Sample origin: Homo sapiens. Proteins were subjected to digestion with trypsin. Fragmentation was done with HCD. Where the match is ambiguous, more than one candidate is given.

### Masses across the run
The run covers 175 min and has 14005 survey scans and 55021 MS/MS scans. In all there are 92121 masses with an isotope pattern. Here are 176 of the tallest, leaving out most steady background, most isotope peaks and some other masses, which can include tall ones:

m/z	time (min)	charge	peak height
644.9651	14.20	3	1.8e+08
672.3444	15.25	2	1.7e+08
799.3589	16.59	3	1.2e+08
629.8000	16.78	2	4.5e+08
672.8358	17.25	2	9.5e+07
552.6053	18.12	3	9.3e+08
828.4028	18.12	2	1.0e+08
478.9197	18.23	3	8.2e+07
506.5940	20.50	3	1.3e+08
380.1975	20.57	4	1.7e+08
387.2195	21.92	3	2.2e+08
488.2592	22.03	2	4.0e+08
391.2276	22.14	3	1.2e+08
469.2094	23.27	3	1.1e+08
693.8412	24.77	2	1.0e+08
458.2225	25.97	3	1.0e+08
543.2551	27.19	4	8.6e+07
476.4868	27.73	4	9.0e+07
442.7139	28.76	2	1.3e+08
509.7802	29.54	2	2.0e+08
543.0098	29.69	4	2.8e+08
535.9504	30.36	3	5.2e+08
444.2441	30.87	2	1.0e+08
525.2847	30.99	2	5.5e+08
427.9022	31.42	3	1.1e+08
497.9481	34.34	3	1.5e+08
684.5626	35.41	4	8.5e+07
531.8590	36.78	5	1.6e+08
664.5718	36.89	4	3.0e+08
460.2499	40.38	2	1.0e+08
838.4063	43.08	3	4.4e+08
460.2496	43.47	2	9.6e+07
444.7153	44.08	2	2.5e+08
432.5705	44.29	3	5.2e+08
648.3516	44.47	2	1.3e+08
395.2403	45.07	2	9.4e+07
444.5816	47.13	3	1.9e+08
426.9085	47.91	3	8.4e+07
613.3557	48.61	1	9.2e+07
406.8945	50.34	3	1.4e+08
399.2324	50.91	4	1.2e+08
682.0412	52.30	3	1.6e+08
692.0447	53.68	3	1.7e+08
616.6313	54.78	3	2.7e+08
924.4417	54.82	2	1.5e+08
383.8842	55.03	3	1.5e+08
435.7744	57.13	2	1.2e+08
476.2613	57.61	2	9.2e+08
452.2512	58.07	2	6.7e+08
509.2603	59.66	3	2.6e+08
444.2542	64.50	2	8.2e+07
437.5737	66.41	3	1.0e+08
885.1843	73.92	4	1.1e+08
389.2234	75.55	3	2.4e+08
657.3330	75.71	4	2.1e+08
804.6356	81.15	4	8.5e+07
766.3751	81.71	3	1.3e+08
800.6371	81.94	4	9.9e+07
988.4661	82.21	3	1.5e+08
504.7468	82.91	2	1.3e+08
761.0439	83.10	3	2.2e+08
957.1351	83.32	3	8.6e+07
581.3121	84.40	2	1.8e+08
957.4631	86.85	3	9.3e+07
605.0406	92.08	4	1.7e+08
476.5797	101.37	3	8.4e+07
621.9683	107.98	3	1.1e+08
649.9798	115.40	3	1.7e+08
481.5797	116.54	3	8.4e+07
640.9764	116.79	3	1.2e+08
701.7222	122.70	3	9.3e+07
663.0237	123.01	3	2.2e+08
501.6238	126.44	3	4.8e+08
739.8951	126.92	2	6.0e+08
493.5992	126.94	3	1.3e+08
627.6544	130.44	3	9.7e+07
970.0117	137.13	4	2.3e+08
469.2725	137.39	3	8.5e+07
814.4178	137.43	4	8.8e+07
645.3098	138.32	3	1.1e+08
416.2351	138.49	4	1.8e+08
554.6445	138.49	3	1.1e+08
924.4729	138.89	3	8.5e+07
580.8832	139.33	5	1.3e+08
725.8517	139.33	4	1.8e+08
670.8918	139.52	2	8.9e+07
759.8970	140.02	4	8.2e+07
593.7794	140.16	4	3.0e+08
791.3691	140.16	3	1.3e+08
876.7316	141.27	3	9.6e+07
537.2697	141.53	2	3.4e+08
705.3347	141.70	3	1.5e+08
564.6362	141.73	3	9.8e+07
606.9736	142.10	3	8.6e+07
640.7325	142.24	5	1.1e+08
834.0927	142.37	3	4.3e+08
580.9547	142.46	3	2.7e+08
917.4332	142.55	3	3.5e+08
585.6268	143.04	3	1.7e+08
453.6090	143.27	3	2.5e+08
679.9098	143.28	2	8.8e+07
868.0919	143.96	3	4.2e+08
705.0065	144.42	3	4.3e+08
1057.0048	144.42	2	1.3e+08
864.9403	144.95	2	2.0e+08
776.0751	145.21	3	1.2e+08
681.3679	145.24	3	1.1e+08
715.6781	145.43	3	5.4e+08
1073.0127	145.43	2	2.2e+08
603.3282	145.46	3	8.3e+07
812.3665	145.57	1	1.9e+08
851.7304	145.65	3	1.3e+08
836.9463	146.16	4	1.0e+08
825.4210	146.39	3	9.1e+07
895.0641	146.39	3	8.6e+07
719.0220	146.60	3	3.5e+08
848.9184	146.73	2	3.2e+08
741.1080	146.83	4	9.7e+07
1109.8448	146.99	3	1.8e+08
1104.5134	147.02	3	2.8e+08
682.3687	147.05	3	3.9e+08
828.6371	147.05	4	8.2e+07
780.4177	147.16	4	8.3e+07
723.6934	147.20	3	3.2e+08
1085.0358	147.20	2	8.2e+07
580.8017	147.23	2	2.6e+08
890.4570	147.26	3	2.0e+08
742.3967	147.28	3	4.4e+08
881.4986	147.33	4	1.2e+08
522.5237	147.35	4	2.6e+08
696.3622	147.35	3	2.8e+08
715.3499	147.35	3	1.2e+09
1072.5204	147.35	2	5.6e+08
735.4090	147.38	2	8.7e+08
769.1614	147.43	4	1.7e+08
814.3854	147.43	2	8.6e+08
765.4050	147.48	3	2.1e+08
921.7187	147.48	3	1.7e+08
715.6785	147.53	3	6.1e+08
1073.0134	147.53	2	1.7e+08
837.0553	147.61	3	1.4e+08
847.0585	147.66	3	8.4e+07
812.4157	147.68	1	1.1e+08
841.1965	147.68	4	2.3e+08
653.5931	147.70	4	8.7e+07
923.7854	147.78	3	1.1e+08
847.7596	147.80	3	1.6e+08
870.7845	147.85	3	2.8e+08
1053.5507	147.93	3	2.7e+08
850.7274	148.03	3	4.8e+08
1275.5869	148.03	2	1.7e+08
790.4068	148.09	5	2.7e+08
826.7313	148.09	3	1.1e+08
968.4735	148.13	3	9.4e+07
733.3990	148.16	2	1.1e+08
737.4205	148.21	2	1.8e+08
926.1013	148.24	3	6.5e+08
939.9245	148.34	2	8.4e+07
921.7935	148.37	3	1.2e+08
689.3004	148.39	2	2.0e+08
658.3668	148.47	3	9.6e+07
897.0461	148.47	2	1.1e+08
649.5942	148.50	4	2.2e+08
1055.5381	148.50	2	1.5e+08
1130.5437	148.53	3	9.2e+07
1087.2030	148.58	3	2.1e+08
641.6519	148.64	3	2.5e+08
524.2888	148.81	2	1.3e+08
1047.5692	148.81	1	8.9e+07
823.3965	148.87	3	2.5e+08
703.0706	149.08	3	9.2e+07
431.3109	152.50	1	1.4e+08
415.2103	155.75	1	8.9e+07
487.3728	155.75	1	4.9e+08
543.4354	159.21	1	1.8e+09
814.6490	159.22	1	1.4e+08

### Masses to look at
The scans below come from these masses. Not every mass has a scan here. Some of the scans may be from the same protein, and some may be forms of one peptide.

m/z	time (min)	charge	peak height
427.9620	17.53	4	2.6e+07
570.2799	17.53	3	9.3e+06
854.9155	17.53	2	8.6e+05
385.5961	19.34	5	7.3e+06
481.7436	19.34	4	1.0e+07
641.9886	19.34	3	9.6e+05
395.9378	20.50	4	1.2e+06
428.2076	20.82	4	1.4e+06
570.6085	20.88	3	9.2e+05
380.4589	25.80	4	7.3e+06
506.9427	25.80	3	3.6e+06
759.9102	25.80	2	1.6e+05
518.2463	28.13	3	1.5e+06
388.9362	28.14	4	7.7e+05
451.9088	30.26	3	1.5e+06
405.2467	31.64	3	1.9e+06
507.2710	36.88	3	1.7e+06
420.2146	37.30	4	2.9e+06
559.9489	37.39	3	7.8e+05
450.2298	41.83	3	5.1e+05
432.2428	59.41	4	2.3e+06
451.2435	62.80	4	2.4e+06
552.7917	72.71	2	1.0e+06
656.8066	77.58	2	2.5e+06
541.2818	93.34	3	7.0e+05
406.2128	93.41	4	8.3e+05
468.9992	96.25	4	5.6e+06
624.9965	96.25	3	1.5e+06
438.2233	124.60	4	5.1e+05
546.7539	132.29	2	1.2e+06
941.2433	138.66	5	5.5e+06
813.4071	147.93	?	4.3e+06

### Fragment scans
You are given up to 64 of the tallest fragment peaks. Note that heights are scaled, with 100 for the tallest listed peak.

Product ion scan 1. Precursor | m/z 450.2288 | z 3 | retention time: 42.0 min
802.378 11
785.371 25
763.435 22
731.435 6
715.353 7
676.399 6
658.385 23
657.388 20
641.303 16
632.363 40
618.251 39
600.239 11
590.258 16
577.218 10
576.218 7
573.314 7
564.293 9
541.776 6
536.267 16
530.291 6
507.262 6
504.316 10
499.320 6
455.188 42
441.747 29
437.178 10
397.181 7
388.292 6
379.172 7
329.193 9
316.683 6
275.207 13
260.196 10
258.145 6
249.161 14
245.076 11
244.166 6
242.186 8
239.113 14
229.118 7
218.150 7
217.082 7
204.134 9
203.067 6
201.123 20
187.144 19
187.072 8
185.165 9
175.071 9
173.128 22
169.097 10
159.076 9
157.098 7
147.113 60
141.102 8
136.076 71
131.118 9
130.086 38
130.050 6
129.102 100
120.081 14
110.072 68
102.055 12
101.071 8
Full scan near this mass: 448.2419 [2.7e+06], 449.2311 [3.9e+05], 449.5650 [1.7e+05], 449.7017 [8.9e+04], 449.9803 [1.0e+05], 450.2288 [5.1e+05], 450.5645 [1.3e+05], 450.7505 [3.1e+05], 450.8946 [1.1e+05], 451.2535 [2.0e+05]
Explained peaks: immonium E (102.055), immonium H (110.072), y1-H2O (129.102), y1-NH3 (130.086), immonium Y (136.076), y1 (147.113), int(TD) (217.082), b2 (239.113), int(IK) (242.186), int(DE) (245.076), y2 (275.207), y5^2 (316.683), y3 (388.292), b4-H2O (437.178), b4 (455.188), y4-H2O (499.320), a5 (590.258), b5-H2O (600.239), b5 (618.251), y5 (632.363), y6 (731.435)
Top hit: HTTDYVDEIKK (confidence 99%)
Source protein: Synaptic vesicle membrane protein VAT-1 homolog (VAT1, Q99536)

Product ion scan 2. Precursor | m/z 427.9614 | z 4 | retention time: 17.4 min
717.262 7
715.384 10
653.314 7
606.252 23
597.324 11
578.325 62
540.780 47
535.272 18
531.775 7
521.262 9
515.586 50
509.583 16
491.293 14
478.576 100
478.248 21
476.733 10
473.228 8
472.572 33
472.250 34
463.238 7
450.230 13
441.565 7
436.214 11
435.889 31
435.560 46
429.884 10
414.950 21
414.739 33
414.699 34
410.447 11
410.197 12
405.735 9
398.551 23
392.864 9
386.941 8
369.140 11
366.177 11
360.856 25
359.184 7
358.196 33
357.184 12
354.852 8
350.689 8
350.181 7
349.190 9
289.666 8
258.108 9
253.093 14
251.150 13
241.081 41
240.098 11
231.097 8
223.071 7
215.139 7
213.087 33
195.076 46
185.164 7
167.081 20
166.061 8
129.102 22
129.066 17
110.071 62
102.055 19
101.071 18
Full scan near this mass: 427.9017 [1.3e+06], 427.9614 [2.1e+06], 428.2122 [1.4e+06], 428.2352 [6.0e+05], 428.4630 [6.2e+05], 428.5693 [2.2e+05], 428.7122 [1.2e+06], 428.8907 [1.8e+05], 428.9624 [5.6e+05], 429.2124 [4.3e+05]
Explained peaks: immonium Q (101.071), a1 (102.055), immonium H (110.071), y1-H2O (129.102), a2 (231.097), b2-H2O (241.081), y5^2 (289.666), y6-H2O^2 (349.190), y6^2 (358.196), y9^3 (360.856), int(LHD) (366.177), b3-H2O (369.140), y10^3 (398.551), y7-H2O^2 (405.735), y7^2 (414.739), y11^3 (441.565), y8^2 (472.250), y4 (491.293), y9-H2O^2 (531.775), y9^2 (540.780), y5 (578.325), y10^2 (597.324), y6 (715.384)
Top hit: EEQELHDIHSTRSK (confidence 99%)
Source protein: Neuronal membrane glycoprotein M6-a (GPM6A, P51674)

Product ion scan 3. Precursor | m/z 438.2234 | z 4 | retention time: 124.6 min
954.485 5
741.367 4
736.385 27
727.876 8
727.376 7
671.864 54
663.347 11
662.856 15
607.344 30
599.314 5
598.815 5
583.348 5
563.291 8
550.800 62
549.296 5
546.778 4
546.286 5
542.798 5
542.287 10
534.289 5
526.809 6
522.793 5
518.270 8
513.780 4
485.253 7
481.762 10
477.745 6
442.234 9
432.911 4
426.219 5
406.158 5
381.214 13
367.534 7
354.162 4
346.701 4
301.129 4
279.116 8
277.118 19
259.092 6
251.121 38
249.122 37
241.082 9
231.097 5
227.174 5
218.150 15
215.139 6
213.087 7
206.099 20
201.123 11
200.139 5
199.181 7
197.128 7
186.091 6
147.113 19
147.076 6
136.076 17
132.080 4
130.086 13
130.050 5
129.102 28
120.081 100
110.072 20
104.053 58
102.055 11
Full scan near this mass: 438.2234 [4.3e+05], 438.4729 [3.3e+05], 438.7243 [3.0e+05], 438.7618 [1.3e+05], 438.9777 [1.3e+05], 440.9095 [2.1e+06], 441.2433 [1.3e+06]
Explained peaks: immonium E (102.055), immonium M (104.053), immonium H (110.072), immonium F (120.081), y1-H2O (129.102), y1-NH3 (130.086), immonium Y (136.076), y1 (147.113), y2-H2O (200.139), y2-NH3 (201.123), y2 (218.150), int(EE-CO) (231.097), int(EE-H2O) (241.082), int(FE-CO) (249.122), a2 (251.121), int(EE) (259.092), int(FE) (277.118), b2 (279.116), int(HY) (301.129), y9^3 (367.534), y3 (381.214), int(FEE) (406.158), y8-NH3^2 (513.780), y4 (518.270), y9-NH3^2 (542.287), y9^2 (550.800), y10^2 (607.344), y11-H2O^2 (662.856), y11-NH3^2 (663.347), y11^2 (671.864), y12-H2O^2 (727.376), y12-NH3^2 (727.876), y12^2 (736.385)
Top hit: MFEELGQRLQHYAK (confidence 99%)
Source protein: Heat shock protein 105 kDa (HSPH1, Q92598)

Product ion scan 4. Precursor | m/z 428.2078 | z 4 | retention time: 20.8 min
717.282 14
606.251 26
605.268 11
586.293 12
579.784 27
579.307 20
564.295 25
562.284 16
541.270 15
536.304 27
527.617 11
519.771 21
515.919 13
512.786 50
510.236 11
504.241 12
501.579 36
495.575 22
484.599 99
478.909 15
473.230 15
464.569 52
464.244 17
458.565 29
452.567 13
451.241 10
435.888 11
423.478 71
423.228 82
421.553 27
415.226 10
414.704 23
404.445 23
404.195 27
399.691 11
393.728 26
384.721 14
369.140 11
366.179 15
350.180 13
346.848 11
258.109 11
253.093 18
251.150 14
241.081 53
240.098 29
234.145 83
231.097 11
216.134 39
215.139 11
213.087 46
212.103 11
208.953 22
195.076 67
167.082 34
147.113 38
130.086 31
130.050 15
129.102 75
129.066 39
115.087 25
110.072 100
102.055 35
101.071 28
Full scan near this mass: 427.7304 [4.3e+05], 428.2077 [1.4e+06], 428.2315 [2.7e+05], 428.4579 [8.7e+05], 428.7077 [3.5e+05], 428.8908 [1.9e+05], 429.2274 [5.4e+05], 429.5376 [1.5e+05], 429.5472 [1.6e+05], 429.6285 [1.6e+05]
Explained peaks: immonium Q (101.071), a1 (102.055), immonium H (110.072), y1-H2O (129.102), y1-NH3 (130.086), y1 (147.113), y2-H2O (216.134), a2 (231.097), y2 (234.145), b2-H2O (241.081), y6-NH3^2 (350.180), b3-H2O (369.140), y7^2 (415.226), y9^2 (541.270), y5-NH3 (562.284), y5 (579.307)
Top hit: EEQELHDIHSTR[+0.9840]SK (confidence 40%)
Source protein: Neuronal membrane glycoprotein M6-a (GPM6A, P51674), if the peptide is right

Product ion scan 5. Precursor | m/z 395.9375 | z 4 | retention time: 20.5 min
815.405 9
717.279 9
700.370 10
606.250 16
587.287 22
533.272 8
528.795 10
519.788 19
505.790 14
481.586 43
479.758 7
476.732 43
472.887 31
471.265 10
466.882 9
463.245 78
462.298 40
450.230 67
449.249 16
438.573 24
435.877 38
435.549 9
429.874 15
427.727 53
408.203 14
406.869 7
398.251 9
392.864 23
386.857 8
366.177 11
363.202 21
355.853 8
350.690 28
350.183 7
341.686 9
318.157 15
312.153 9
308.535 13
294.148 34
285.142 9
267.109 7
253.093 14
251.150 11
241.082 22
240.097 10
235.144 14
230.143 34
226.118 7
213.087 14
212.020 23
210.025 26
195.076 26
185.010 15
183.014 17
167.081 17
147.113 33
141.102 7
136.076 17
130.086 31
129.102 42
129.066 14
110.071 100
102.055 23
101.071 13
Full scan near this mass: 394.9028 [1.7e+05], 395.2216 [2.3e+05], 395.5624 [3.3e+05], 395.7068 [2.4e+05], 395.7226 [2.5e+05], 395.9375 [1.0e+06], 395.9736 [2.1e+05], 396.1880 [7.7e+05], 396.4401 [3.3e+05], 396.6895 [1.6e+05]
Relative to scan 2, this peptide measures about 128.10 Da lighter. Moved by the same mass, divided by the ion's charge: scan 2's y4 to 363.202 (y3 here), y5 to 450.230 (y4 here), y6 to 587.287 (y5 here), y6^2 to 294.148 (y5^2 here), y7^2 to 350.690 (y6^2 here).
Explained peaks: immonium Q (101.071), a1 (102.055), immonium H (110.071), b2-H2O (241.082), y5-H2O^2 (285.142), y5^2 (294.148), y8^3 (318.157), y6-H2O^2 (341.686), y6^2 (350.690), y9^3 (355.853), y3 (363.202), int(LHD) (366.177), y7^2 (408.203), y4 (450.230), y8^2 (476.732), y9^2 (533.272), y5 (587.287), y6 (700.370), y7 (815.405)
Top hit: EEQELHDIHSTRS (confidence 99%)
Source protein: Neuronal membrane glycoprotein M6-a (GPM6A, P51674)

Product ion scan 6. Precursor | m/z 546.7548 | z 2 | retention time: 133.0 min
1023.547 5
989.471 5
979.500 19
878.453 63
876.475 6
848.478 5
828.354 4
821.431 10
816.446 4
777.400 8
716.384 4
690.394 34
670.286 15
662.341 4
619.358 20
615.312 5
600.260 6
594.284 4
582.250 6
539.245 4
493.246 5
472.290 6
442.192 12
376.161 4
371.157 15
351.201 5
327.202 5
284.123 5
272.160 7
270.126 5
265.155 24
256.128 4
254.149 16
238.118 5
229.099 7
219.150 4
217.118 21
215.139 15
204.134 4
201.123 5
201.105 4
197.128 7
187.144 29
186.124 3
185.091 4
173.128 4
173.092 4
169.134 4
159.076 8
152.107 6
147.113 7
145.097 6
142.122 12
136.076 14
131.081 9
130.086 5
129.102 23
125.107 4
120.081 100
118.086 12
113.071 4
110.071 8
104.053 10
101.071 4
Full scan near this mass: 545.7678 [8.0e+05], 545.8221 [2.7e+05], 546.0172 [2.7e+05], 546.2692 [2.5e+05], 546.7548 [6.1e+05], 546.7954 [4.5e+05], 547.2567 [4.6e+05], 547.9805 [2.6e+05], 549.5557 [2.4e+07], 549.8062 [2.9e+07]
Explained peaks: no assignments
Top hit: no peptide assigned

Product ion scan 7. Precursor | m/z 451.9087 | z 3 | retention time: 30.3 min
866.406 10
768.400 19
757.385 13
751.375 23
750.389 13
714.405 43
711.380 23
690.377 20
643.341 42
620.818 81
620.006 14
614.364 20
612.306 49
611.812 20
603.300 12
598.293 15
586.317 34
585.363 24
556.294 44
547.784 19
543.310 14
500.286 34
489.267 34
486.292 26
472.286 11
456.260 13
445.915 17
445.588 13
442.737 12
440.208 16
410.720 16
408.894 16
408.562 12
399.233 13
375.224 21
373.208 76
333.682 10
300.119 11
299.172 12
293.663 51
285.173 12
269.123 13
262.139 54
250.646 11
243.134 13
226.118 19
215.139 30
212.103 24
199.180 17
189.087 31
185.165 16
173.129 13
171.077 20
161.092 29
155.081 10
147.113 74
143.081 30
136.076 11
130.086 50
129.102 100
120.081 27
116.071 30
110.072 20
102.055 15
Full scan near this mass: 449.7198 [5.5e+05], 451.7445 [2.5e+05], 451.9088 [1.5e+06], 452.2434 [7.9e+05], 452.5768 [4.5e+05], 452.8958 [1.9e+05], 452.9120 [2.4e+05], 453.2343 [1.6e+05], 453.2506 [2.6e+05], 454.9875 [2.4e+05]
Explained peaks: immonium E (102.055), y1-H2O (129.102), y1-NH3 (130.086), y1 (147.113), int(GP) (155.081), int(PN) (212.103), a2 (215.139), b2 (243.134), b4^2 (250.646), y2 (262.139), int(PNG) (269.123), y5^2 (293.663), b5^2 (299.172), y3 (375.224), b3 (399.233), a4 (472.286), y4 (489.267), b4 (500.286), y10-NH3^2 (547.784), y10^2 (556.294), y5 (586.317), y11-H2O^2 (611.812), y11-NH3^2 (612.306), y11^2 (620.818), y6 (643.341), b6 (711.380), b7-H2O (750.389), b7-NH3 (751.375), y7 (757.385), b7 (768.400)
Top hit: LERTPNGPNIDK (confidence 99%)
Source protein: Heat shock protein 105 kDa (HSPH1, Q92598)
Probable second peptide in the scan: STEVLPEK [z=2] - b2 (189.087), y3 (373.208), y4 (486.292), y5 (585.363), y6 (714.405)

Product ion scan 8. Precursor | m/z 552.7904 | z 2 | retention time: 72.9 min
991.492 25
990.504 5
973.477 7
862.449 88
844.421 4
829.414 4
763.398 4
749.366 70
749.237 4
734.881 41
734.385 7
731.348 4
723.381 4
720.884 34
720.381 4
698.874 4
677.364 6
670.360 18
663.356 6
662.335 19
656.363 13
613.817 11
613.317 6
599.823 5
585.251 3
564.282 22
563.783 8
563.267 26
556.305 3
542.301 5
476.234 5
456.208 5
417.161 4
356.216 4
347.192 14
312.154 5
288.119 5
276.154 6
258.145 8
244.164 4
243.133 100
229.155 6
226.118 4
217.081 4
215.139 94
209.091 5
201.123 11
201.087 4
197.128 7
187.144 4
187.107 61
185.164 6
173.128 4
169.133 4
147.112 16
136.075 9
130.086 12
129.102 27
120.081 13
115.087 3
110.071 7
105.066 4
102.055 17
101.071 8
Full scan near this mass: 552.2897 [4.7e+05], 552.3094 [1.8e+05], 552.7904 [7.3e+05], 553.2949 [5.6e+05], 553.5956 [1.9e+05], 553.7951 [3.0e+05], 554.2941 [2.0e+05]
Explained peaks: immonium E (102.055), y1-H2O (129.102), y1-NH3 (130.086), y1 (147.112), int(IS-CO) (173.128), int(SV) (187.107), int(EA) (201.087), int(IS) (201.123), a2 (215.139), int(SE) (217.081), b2 (243.133), y2-H2O (258.145), y2 (276.154), int(SEA) (288.119), y3 (347.192), b3 (356.216), int(SEAE) (417.161), y4 (476.234), y5 (563.267), y6 (662.335), y7-H2O (731.348), y7 (749.366), y8 (862.449), y9-H2O (973.477), y9 (991.492)
Top hit: IEISVSEAEK (confidence 99%)
Source protein: Sorting nexin-4 (SNX4, O95219)

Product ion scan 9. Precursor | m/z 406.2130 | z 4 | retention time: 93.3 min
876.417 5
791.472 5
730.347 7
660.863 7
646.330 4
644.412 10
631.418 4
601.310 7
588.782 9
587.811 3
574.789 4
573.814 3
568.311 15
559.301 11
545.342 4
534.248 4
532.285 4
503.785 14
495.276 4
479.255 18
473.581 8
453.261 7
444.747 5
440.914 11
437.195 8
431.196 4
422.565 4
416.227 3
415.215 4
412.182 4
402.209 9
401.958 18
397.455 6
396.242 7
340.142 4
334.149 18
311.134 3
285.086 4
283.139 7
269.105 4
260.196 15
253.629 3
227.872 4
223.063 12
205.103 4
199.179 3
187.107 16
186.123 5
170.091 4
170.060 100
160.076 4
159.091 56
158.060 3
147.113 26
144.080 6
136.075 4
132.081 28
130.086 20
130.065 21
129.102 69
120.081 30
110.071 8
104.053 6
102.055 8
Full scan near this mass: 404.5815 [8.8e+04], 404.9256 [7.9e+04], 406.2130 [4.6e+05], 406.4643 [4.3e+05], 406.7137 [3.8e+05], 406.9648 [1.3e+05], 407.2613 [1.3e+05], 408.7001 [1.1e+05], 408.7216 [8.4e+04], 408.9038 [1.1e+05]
Explained peaks: immonium E (102.055), immonium F (120.081), y1-H2O (129.102), y1-NH3 (130.086), y1 (147.113), immonium W (159.091), y2 (260.196), y6^2 (396.242), prec-NH3^4 (401.958), prec-NH3^4+i (402.209), y11^3 (440.914), y7-NH3^2 (444.747), y7^2 (453.261), y12^3 (479.255), y8-NH3^2 (495.276), y8^2 (503.785), int(FVRE) (532.285), y4 (545.342), y9-H2O^2 (559.301), y9^2 (568.311), y5 (644.412), y11^2 (660.863), y6 (791.472)
Top hit: WDGKETNFVREIK (confidence 99%)
Source protein: Fatty acid-binding protein, brain (FABP7, O15540)

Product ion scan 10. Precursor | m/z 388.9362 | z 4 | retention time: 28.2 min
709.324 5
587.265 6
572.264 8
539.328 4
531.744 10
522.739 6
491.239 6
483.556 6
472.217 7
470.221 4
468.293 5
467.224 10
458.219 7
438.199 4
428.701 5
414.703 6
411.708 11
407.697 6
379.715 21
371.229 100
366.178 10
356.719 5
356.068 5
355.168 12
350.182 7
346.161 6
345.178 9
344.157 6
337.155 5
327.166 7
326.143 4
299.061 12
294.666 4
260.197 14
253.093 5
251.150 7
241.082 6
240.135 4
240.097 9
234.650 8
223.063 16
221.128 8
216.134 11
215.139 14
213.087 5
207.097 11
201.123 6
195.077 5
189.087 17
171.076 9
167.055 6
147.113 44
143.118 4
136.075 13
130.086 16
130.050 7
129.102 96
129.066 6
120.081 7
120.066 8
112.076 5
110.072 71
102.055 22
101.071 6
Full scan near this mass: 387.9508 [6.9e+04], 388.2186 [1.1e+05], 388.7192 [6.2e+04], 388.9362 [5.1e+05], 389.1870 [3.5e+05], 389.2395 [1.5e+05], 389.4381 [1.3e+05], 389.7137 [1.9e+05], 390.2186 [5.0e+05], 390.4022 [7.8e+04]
Explained peaks: immonium Q (101.071), y1-H2O (102.055), immonium H (110.072), y1 (120.066), y2-H2O (189.087), y2 (207.097), b2 (216.134), y3-H2O (326.143), b3-H2O (327.166), y3 (344.157), b3 (345.178), y6-H2O^2 (346.161), y6^2 (355.168), int(LHD) (366.178), y7^2 (411.708), y8-H2O^2 (467.224), b8^2 (491.239), y9-NH3^2 (531.744), y5 (572.264), y6 (709.324)
Top hit: SKEEQELHDIHST (confidence 99%)
Source protein: Neuronal membrane glycoprotein M6-a (GPM6A, P51674)

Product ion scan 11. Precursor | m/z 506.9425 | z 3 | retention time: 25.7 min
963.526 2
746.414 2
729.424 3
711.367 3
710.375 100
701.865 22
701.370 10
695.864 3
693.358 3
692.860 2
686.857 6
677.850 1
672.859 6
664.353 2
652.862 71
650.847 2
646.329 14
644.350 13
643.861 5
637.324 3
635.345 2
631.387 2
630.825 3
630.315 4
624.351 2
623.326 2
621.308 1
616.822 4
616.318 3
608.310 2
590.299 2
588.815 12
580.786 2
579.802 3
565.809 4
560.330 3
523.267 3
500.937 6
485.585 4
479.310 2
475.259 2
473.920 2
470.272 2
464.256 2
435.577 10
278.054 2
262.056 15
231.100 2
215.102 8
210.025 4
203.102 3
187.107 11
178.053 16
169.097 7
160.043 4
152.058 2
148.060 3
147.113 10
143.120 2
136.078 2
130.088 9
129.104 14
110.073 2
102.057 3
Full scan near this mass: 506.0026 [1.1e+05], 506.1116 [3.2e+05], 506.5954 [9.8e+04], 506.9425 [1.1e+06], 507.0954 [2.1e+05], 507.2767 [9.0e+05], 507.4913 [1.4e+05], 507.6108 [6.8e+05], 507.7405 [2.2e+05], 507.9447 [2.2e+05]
Explained peaks: y1-NH3 (130.088), y1 (147.113), a2 (187.107), b2 (215.102), y11^3 (435.577), y12^3 (473.920), prec-H2O^3 (500.937), b11-H2O^2 (621.308), y10^2 (624.351), b11^2 (630.315), y5 (631.387), y11-H2O^2 (643.861), y11-NH3^2 (644.350), y11^2 (652.862), b12-H2O^2 (677.850), b12^2 (686.857), y12-H2O^2 (701.370), y12-NH3^2 (701.865), y12^2 (710.375)
Top hit: VDGQRFGQNRTIK (confidence 99%)
Source protein: CB1 cannabinoid receptor-interacting protein 1 (CNRIP1, Q96F85)

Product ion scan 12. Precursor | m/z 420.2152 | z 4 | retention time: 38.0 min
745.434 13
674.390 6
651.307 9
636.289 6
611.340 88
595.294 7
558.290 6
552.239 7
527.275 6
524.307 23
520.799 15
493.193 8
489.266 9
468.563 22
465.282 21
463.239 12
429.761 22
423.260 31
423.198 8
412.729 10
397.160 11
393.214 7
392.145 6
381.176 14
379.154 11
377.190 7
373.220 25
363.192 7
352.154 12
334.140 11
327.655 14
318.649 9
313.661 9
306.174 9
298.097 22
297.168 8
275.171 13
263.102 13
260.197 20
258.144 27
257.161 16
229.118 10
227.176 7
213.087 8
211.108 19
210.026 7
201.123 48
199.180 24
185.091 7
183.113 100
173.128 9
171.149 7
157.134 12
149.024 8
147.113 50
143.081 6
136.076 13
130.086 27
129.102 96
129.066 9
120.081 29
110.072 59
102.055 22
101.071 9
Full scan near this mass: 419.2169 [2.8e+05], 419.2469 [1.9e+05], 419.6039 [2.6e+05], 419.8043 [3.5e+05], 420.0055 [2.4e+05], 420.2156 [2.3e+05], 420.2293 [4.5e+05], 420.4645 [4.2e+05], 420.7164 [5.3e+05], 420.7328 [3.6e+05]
Explained peaks: immonium Q (101.071), immonium E (102.055), immonium H (110.072), y1-H2O (129.102), y1-NH3 (130.086), y1 (147.113), y2-H2O (257.161), y2-NH3 (258.144), y2 (275.171), b2 (298.097), b5-H2O^2 (318.649), b5^2 (327.655), b6^2 (377.190), b3-H2O (379.154), int(AHVD) (423.198), y8^2 (463.239), b12^3 (468.563), y4 (489.266), b10^2 (595.294), b5-H2O (636.289)
Top hit: HC[+57.0215]VKEVVEAHVDQK (confidence 99%)
Source protein: Glutamine amidotransferase-like class 1 domain-containing protein 3, mitochondrial (GATD3, P0DPI2)

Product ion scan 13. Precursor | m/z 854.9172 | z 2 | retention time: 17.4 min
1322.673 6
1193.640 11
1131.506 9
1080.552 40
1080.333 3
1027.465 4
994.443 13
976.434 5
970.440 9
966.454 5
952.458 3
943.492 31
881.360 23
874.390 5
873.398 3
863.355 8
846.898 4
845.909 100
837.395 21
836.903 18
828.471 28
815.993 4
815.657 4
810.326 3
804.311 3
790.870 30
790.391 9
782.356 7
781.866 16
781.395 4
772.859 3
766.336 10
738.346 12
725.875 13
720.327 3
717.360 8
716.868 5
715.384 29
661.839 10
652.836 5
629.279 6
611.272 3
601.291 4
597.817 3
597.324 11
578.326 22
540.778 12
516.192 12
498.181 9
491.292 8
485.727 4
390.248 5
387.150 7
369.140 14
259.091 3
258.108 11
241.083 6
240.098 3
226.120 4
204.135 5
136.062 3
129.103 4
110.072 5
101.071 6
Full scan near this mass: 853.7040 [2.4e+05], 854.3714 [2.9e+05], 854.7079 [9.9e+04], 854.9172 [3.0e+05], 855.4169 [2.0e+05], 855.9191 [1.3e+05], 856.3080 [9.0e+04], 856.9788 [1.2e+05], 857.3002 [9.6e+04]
Same neutral mass as scan 2, at another charge and at about the same time. The peaks in common include scan 2's y4, y5, y6, y9^2 and y10^2.
Explained peaks: immonium Q (101.071), immonium H (110.072), y1-H2O (129.103), int(EQ-H2O) (240.098), b2-H2O (241.083), int(EQ) (258.108), b2 (259.091), b3-H2O (369.140), b3 (387.150), y3 (390.248), y4 (491.292), b4-H2O (498.181), b4 (516.192), y9^2 (540.778), y5 (578.326), y10^2 (597.324), b5-H2O (611.272), b5 (629.279), y11-H2O^2 (652.836), y11^2 (661.839), y6 (715.384), y12-H2O^2 (716.868), y12-NH3^2 (717.360), y12^2 (725.875), b12^2 (738.346), b6 (766.336), b13-H2O^2 (772.859), y13-H2O^2 (781.395), b13^2 (781.866), y13^2 (790.391), y7 (828.471), prec-H2O^2 (845.909), b7-H2O (863.355), b7 (881.360), y8 (943.492), a8 (966.454), b8-H2O (976.434), b8 (994.443), y9 (1080.552), b9 (1131.506), y10 (1193.640), y11 (1322.673)
Top hit: EEQELHDIHSTRSK (confidence 99%)
Source protein: Neuronal membrane glycoprotein M6-a (GPM6A, P51674)

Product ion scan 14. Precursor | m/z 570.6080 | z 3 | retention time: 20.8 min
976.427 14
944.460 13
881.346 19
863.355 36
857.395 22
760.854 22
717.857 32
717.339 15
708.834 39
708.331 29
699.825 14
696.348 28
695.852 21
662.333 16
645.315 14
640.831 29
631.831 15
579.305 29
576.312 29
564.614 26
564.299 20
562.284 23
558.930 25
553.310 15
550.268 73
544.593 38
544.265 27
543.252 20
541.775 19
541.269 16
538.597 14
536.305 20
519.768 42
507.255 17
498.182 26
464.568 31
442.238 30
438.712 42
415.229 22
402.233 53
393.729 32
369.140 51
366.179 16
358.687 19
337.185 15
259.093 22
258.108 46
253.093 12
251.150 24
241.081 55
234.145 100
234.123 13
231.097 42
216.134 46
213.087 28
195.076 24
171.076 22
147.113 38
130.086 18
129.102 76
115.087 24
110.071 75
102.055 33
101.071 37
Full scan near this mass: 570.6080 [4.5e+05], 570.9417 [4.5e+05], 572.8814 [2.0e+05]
Against scan 13, the neutral mass is about 0.98 Da heavier. The peaks in common include scan 13's b2. Moved by the same mass, divided by the ion's charge: scan 13's y5 to 579.305, y9^2 to 541.269, y11^2 to 662.333.
Explained peaks: immonium Q (101.071), a1 (102.055), immonium H (110.071), y1-H2O (129.102), y1-NH3 (130.086), y1 (147.113), y2-H2O (216.134), a2 (231.097), y2 (234.145), b2-H2O (241.081), b2 (259.093), y6^2 (358.687), int(LHD) (366.179), b3-H2O (369.140), y7^2 (415.229), b4-H2O (498.182), y9^2 (541.269), y9^2+i (541.775), y5-NH3 (562.284), y5 (579.305), y11^2 (662.333), y12-NH3^2 (717.857), b7-H2O (863.355), b8-H2O (976.427)
Top hit: EEQELHDIHSTR[+0.9840]SK (confidence 90%)
Source protein: Neuronal membrane glycoprotein M6-a (GPM6A, P51674)

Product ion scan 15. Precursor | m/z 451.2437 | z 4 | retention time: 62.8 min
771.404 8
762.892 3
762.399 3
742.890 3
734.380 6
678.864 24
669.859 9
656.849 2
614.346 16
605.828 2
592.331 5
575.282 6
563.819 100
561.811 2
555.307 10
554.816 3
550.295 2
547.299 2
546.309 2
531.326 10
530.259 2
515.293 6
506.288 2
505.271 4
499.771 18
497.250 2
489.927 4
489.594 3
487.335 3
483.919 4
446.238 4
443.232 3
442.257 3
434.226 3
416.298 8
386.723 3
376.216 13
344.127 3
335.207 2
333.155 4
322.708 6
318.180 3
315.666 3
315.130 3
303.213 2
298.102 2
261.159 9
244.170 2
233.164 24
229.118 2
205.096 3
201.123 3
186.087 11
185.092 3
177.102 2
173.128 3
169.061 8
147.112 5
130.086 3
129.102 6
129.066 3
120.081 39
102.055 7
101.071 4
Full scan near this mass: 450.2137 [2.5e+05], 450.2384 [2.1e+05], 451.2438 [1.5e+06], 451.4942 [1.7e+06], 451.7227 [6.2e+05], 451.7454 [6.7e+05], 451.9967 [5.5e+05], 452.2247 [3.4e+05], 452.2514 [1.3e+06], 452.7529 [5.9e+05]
Explained peaks: immonium Q (101.071), immonium E (102.055), immonium F (120.081), y1-H2O (129.102), y1-NH3 (130.086), y1 (147.112), int(FG-CO) (177.102), int(GQ) (186.087), int(FG) (205.096), a2 (233.164), y4^2 (244.170), b2 (261.159), int(GQE) (315.130), b3 (318.180), int(FGQ) (333.155), y9^3 (376.216), y3 (416.298), y7-NH3^2 (442.257), b4 (446.238), y4 (487.335), y8-H2O^2 (506.288), y8^2 (515.293), y9-H2O^2 (554.816), y9-NH3^2 (555.307), y9^2 (563.819), b5 (575.282), y10-NH3^2 (605.828), y10^2 (614.346), y11-H2O^2 (669.859), y11^2 (678.864), y12-NH3^2 (734.380), y12^2 (742.890), y13-H2O^2 (762.399), y13^2 (771.404)
Top hit: LFGQETPEQREARIK (confidence 99%)
Source protein: Sorting nexin-4 (SNX4, O95219)

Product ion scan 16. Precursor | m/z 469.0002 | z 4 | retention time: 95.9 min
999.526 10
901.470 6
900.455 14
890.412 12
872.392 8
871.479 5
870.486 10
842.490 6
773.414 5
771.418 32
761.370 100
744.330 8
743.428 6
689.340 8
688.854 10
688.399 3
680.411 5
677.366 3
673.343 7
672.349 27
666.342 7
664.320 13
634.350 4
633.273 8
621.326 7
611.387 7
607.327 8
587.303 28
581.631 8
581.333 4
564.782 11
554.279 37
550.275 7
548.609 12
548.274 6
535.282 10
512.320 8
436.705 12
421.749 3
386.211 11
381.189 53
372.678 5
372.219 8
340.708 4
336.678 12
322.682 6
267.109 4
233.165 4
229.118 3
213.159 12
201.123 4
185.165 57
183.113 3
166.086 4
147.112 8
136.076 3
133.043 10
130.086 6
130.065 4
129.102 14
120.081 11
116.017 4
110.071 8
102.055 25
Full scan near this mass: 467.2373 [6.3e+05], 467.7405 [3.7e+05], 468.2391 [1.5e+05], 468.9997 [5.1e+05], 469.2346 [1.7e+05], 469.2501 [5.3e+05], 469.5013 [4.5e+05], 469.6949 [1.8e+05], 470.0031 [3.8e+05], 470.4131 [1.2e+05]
Explained peaks: immonium E (102.055), y1-H2O (129.102), y1-NH3 (130.086), immonium C(cam) (133.043), y1 (147.112), a2 (185.165), int(VE-CO) (201.123), b2 (213.159), int(VE) (229.118), b4-NH3^2 (233.165), y6-NH3^2 (372.678), y6^2 (381.189), y7-H2O^2 (436.705), int(LRLE) (512.320), y4 (550.275), y13^3 (554.279), y14^3 (587.303), y5 (664.320), y6 (761.370), y7 (890.412)
Top hit: IVLRLEC[+57.0215]VEPNC[+57.0215]RSK (confidence 99%)
Source protein: Large ribosomal subunit protein eL42 (RPL36A, P83881) (or a close relative)

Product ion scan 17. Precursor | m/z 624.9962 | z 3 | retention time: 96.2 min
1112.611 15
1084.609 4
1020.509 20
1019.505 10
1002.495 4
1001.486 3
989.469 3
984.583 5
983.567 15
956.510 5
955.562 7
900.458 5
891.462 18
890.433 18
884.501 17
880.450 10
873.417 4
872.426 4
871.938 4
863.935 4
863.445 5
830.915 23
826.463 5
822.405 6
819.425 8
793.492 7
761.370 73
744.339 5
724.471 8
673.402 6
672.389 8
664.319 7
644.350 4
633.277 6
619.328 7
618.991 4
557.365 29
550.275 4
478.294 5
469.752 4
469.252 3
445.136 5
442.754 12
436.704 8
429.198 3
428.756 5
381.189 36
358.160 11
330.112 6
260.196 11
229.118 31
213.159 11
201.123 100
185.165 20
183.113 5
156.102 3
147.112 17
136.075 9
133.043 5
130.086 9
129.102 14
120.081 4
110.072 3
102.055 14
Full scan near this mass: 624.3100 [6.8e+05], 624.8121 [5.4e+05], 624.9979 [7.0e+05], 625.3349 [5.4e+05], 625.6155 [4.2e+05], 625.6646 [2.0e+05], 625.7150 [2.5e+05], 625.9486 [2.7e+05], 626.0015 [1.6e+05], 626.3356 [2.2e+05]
The same neutral mass as scan 16, in a different charge state and at about the same time. The peaks in common include that scan's b2, y1, y4, y5, y6 and y6^2.
Explained peaks: immonium E (102.055), y1-H2O (129.102), y1-NH3 (130.086), immonium C(cam) (133.043), y1 (147.112), a2 (185.165), int(VE-CO) (201.123), b2 (213.159), int(VE) (229.118), y6^2 (381.189), y7-H2O^2 (436.704), b7^2 (442.754), y4 (550.275), prec-H2O^3 (618.991), prec-H2O^3+i (619.328), y5 (664.319), b6 (724.471), y6-NH3 (744.339), y6 (761.370), y13-NH3^2 (822.405), y13^2 (830.915), b14^2 (863.935), y14-NH3^2 (871.938), y14^2 (880.450), b7 (884.501), b8 (983.567), a9 (1084.609), b9 (1112.611)
Top hit: IVLRLEC[+57.0215]VEPNC[+57.0215]RSK (confidence 99%)
Source protein: Large ribosomal subunit protein eL42 (RPL36A, P83881) (or a close relative)

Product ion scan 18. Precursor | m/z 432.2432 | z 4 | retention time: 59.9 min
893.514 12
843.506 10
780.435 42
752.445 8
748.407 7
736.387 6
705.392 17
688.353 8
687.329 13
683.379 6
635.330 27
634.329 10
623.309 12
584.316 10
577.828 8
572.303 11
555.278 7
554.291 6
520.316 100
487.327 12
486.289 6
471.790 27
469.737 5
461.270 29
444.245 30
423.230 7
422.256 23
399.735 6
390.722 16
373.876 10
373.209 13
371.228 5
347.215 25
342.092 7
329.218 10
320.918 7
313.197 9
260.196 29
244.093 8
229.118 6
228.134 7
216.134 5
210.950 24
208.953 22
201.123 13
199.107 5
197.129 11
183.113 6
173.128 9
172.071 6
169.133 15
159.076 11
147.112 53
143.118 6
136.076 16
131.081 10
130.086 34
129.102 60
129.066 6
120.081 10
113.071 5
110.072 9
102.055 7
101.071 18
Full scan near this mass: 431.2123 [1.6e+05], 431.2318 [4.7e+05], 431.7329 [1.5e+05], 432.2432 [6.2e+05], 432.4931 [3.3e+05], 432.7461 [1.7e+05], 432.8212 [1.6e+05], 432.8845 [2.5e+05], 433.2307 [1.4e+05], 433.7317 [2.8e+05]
Explained peaks: immonium Q (101.071), immonium E (102.055), y1-H2O (129.102), y1-NH3 (130.086), y1 (147.112), int(PV-CO) (169.133), int(SL-CO) (173.128), int(SL-H2O) (183.113), int(PV) (197.129), b2-NH3 (199.107), int(SL) (201.123), b2 (216.134), int(LD) (229.118), int(DQ) (244.093), y2 (260.196), b3 (329.218), y9^3 (347.215), y3-H2O (371.228), y7^2 (422.256), b4 (444.245), y8^2 (471.790), y9^2 (520.316), b5-H2O (554.291), b5-NH3 (555.278), b5 (572.303), y10^2 (577.828), b6 (687.329), y7 (843.506)
Top hit: KSLDQDPVVRAQEIK (confidence 99%)
Source protein: Heat shock protein 105 kDa (HSPH1, Q92598)

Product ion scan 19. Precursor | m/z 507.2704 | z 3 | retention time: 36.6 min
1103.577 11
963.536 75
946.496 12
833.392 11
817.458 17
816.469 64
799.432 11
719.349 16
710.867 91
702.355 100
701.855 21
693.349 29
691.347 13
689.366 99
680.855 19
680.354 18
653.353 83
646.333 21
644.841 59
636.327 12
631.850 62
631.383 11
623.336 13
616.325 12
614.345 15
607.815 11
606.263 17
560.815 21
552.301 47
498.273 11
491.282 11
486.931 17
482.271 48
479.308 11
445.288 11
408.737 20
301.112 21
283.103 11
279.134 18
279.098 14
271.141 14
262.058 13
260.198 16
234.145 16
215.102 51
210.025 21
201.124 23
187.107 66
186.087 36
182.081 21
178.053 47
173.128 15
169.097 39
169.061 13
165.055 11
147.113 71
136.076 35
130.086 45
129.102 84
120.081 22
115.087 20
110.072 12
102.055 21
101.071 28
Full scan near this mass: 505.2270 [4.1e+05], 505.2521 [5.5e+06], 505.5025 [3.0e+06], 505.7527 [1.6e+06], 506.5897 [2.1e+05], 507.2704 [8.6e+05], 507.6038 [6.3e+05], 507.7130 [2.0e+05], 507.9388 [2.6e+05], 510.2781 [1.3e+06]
Compared with scan 11, this peptide measures about 0.98 Da heavier. Recurring here: that scan's b2, y1 and y5. Moved by the same mass, divided by the ion's charge: that scan's y11^2 to 653.353, y12^2 to 710.867.
Explained peaks: immonium Q (101.071), immonium F (120.081), y1-H2O (129.102), y1-NH3 (130.086), y1 (147.113), int(GQ) (186.087), a2 (187.107), b2 (215.102), y2 (260.198), b5^2 (279.134), int(DGQ) (301.112), y7^2 (408.737), y8^2 (482.271), y9-NH3^2 (552.301), y9^2 (560.815), y10-NH3^2 (616.325), y5 (631.383), y11-NH3^2 (644.841), y11^2 (653.353), y12-H2O^2 (701.855), y12-NH3^2 (702.355), y12^2 (710.867), y7 (816.469), y8 (963.536)
Top hit: VDGQR[+0.9840]FGQNRTIK (confidence 90%)
Source protein: CB1 cannabinoid receptor-interacting protein 1 (CNRIP1, Q96F85)

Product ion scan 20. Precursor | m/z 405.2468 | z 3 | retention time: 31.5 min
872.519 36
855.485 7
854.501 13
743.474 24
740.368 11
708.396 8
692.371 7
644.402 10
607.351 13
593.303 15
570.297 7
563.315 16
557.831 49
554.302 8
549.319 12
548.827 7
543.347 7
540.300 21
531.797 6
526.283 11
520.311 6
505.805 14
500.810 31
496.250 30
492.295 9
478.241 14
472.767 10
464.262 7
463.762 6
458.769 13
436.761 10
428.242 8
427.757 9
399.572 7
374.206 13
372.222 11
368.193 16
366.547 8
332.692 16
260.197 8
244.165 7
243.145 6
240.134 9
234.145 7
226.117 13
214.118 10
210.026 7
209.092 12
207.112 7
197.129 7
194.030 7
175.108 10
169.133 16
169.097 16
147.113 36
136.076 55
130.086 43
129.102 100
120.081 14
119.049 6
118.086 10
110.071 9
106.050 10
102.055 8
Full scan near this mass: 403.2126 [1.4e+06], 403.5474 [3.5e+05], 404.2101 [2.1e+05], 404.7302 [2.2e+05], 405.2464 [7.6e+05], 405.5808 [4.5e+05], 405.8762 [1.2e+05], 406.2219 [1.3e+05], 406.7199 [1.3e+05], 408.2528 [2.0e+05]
Explained peaks: immonium E (102.055), y1-H2O (129.102), y1-NH3 (130.086), y1 (147.113), b2 (214.118), y2 (260.197), y9^3 (372.222), prec-NH3^3 (399.572), y7-H2O^2 (427.757), b7^2 (428.242), y7^2 (436.761), y8-NH3^2 (492.295), y8^2 (500.810), y9-H2O^2 (548.827), y9-NH3^2 (549.319), y9^2 (557.831), y5 (644.402), y6 (743.474), y7-H2O (854.501), y7 (872.519)
Top hit: VNKEVERVLK (confidence 99%)
Source protein: Glutamine amidotransferase-like class 1 domain-containing protein 3, mitochondrial (GATD3, P0DPI2)

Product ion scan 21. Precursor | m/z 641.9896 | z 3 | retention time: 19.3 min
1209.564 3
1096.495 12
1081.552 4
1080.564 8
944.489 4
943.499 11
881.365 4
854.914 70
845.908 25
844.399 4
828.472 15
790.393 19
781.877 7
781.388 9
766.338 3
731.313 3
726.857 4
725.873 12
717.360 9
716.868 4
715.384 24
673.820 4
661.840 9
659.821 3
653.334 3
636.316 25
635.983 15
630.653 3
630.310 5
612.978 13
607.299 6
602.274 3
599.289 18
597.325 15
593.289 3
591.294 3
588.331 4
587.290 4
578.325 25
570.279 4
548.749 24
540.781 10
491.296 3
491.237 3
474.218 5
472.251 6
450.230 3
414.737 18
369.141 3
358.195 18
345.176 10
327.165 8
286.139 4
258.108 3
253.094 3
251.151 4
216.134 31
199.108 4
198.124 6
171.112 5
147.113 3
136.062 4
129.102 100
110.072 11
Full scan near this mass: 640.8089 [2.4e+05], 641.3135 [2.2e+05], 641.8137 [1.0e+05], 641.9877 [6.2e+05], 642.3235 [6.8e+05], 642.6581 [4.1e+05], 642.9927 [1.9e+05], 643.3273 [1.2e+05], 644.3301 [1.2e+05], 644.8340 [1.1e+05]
Compared with scan 13, the neutral mass is about 215.13 Da heavier. Recurring here: that scan's y7, y8, y9, y9^2, y10^2, y11^2, y12^2 and y13^2. Shifted by that mass: scan 13's b2 to 474.218 (b4 here), b3 to 602.274 (b5 here), b4 to 731.313 (b6 here), b5 to 844.399 (b7 here), b7 to 1096.495 (b9 here).
Explained peaks: immonium H (110.072), y1-H2O (129.102), y1 (147.113), b2-H2O (198.124), b2-NH3 (199.108), b2 (216.134), int(LH) (251.151), int(HD) (253.094), int(EQ) (258.108), b3-H2O (327.165), b3 (345.176), y6^2 (358.195), y7^2 (414.737), y8^2 (472.251), b4 (474.218), b8^2 (491.237), y4 (491.296), y9^2 (540.781), b9^2 (548.749), y14^3 (570.279), y5 (578.325), y10^2 (597.325), b5 (602.274), y15^3 (612.978), prec-H2O^3 (635.983), prec-NH3^3 (636.316), y11-NH3^2 (653.334), y11^2 (661.840), b11^2 (673.820), y6 (715.384), y12-H2O^2 (716.868), y12-NH3^2 (717.360), y12^2 (725.873), b6 (731.313), y13-H2O^2 (781.388), y13-NH3^2 (781.877), y13^2 (790.393), y7 (828.472), b7 (844.399), b14^2 (845.908), y14^2 (854.914), y8 (943.499), y9 (1080.564), b9 (1096.495), b10 (1209.564)
Top hit: SKEEQELHDIHSTRSK (confidence 99%)
Source protein: Neuronal membrane glycoprotein M6-a (GPM6A, P51674)

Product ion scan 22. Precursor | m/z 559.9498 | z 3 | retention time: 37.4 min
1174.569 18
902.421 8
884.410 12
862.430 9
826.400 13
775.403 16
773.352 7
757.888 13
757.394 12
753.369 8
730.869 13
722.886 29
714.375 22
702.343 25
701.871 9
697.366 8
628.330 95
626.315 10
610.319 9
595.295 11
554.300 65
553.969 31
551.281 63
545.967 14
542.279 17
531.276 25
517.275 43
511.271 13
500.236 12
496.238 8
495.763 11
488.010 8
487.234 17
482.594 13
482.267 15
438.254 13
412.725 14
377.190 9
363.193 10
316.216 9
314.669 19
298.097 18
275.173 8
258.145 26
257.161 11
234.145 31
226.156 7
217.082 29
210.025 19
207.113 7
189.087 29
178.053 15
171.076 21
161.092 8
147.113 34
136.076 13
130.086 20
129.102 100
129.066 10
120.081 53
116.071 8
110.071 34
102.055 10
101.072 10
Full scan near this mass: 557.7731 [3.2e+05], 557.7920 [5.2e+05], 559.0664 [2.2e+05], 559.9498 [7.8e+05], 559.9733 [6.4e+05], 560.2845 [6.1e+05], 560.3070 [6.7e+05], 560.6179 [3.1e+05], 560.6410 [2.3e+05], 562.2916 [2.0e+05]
Same neutral mass as scan 12, at another charge. The peaks in common include that scan's b2, b6^2, b10^2, y1 and y2.
Explained peaks: immonium Q (101.072), immonium E (102.055), immonium H (110.071), y1-H2O (129.102), y1-NH3 (130.086), y1 (147.113), y2-H2O (257.161), y2-NH3 (258.145), y2 (275.173), b2 (298.097), b6^2 (377.190), b10^2 (595.295), y5 (626.315), y6 (697.366), b12^2 (702.343), b6 (753.369), y7 (826.400)
Top hit: HC[+57.0215]VKEVVEAHVDQK (confidence 99%)
Source protein: Glutamine amidotransferase-like class 1 domain-containing protein 3, mitochondrial (GATD3, P0DPI2)
Probable second peptide in the scan: TDSAKPSQSFPPTGEK [z=3] - b2 (217.082), y5 (531.276), y6 (628.330), y7 (775.403), y8 (862.430), b9 (902.421), y11 (1174.569)

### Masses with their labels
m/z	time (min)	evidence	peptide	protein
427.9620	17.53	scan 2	EEQELHDIHSTRSK	GPM6A
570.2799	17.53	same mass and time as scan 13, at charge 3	EEQELHDIHSTRSK	GPM6A
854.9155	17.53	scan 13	EEQELHDIHSTRSK	GPM6A
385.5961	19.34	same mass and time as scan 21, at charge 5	SKEEQELHDIHSTRSK	GPM6A
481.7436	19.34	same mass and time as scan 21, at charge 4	SKEEQELHDIHSTRSK	GPM6A
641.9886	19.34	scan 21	SKEEQELHDIHSTRSK	GPM6A
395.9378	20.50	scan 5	EEQELHDIHSTRS	GPM6A
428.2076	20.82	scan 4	EEQELHDIHSTR[+0.9840]SK (only a guess)	GPM6A, if the peptide is right
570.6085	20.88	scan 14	EEQELHDIHSTR[+0.9840]SK	GPM6A
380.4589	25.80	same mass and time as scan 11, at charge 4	VDGQRFGQNRTIK	CNRIP1
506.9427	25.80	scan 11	VDGQRFGQNRTIK	CNRIP1
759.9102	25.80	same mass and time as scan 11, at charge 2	VDGQRFGQNRTIK	CNRIP1
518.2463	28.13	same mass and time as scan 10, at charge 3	SKEEQELHDIHST	GPM6A
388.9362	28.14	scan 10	SKEEQELHDIHST	GPM6A
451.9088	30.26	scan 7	LERTPNGPNIDK	HSPH1
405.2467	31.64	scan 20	VNKEVERVLK	GATD3
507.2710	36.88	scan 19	VDGQR[+0.9840]FGQNRTIK	CNRIP1
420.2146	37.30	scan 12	HC[+57.0215]VKEVVEAHVDQK	GATD3
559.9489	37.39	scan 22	HC[+57.0215]VKEVVEAHVDQK	GATD3
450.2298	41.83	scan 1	HTTDYVDEIKK	VAT1
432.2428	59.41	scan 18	KSLDQDPVVRAQEIK	HSPH1
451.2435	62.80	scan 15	LFGQETPEQREARIK	SNX4
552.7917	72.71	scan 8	IEISVSEAEK	SNX4
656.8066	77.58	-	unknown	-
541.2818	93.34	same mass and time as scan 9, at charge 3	WDGKETNFVREIK	FABP7
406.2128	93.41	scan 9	WDGKETNFVREIK	FABP7
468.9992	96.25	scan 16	IVLRLEC[+57.0215]VEPNC[+57.0215]RSK	RPL36A (or a close relative)
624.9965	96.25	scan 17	IVLRLEC[+57.0215]VEPNC[+57.0215]RSK	RPL36A (or a close relative)
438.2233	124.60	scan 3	MFEELGQRLQHYAK	HSPH1
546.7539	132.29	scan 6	unknown	-
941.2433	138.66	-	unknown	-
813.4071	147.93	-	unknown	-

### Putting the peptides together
- Scans 2, 5, 10, 13, 14 and 21: 4 peptides of Neuronal membrane glycoprotein M6-a (GPM6A, P51674). These scans cover residues 256-271 of its 278 residues. Scan 4 may belong here too.
- Scans 3, 7 and 18: 3 peptides of Heat shock protein 105 kDa (HSPH1, Q92598). These scans cover residues 715-728, 772-786 and 812-823 of its 858 residues.
- Scans 8 and 15: 2 peptides of Sorting nexin-4 (SNX4, O95219). These scans cover residues 58-67 and 362-376 of its 450 residues.
- Scans 12, 20 and 22: 2 peptides of Glutamine amidotransferase-like class 1 domain-containing protein 3, mitochondrial (GATD3, P0DPI2). These scans cover residues 155-164 and 220-233 of its 268 residues.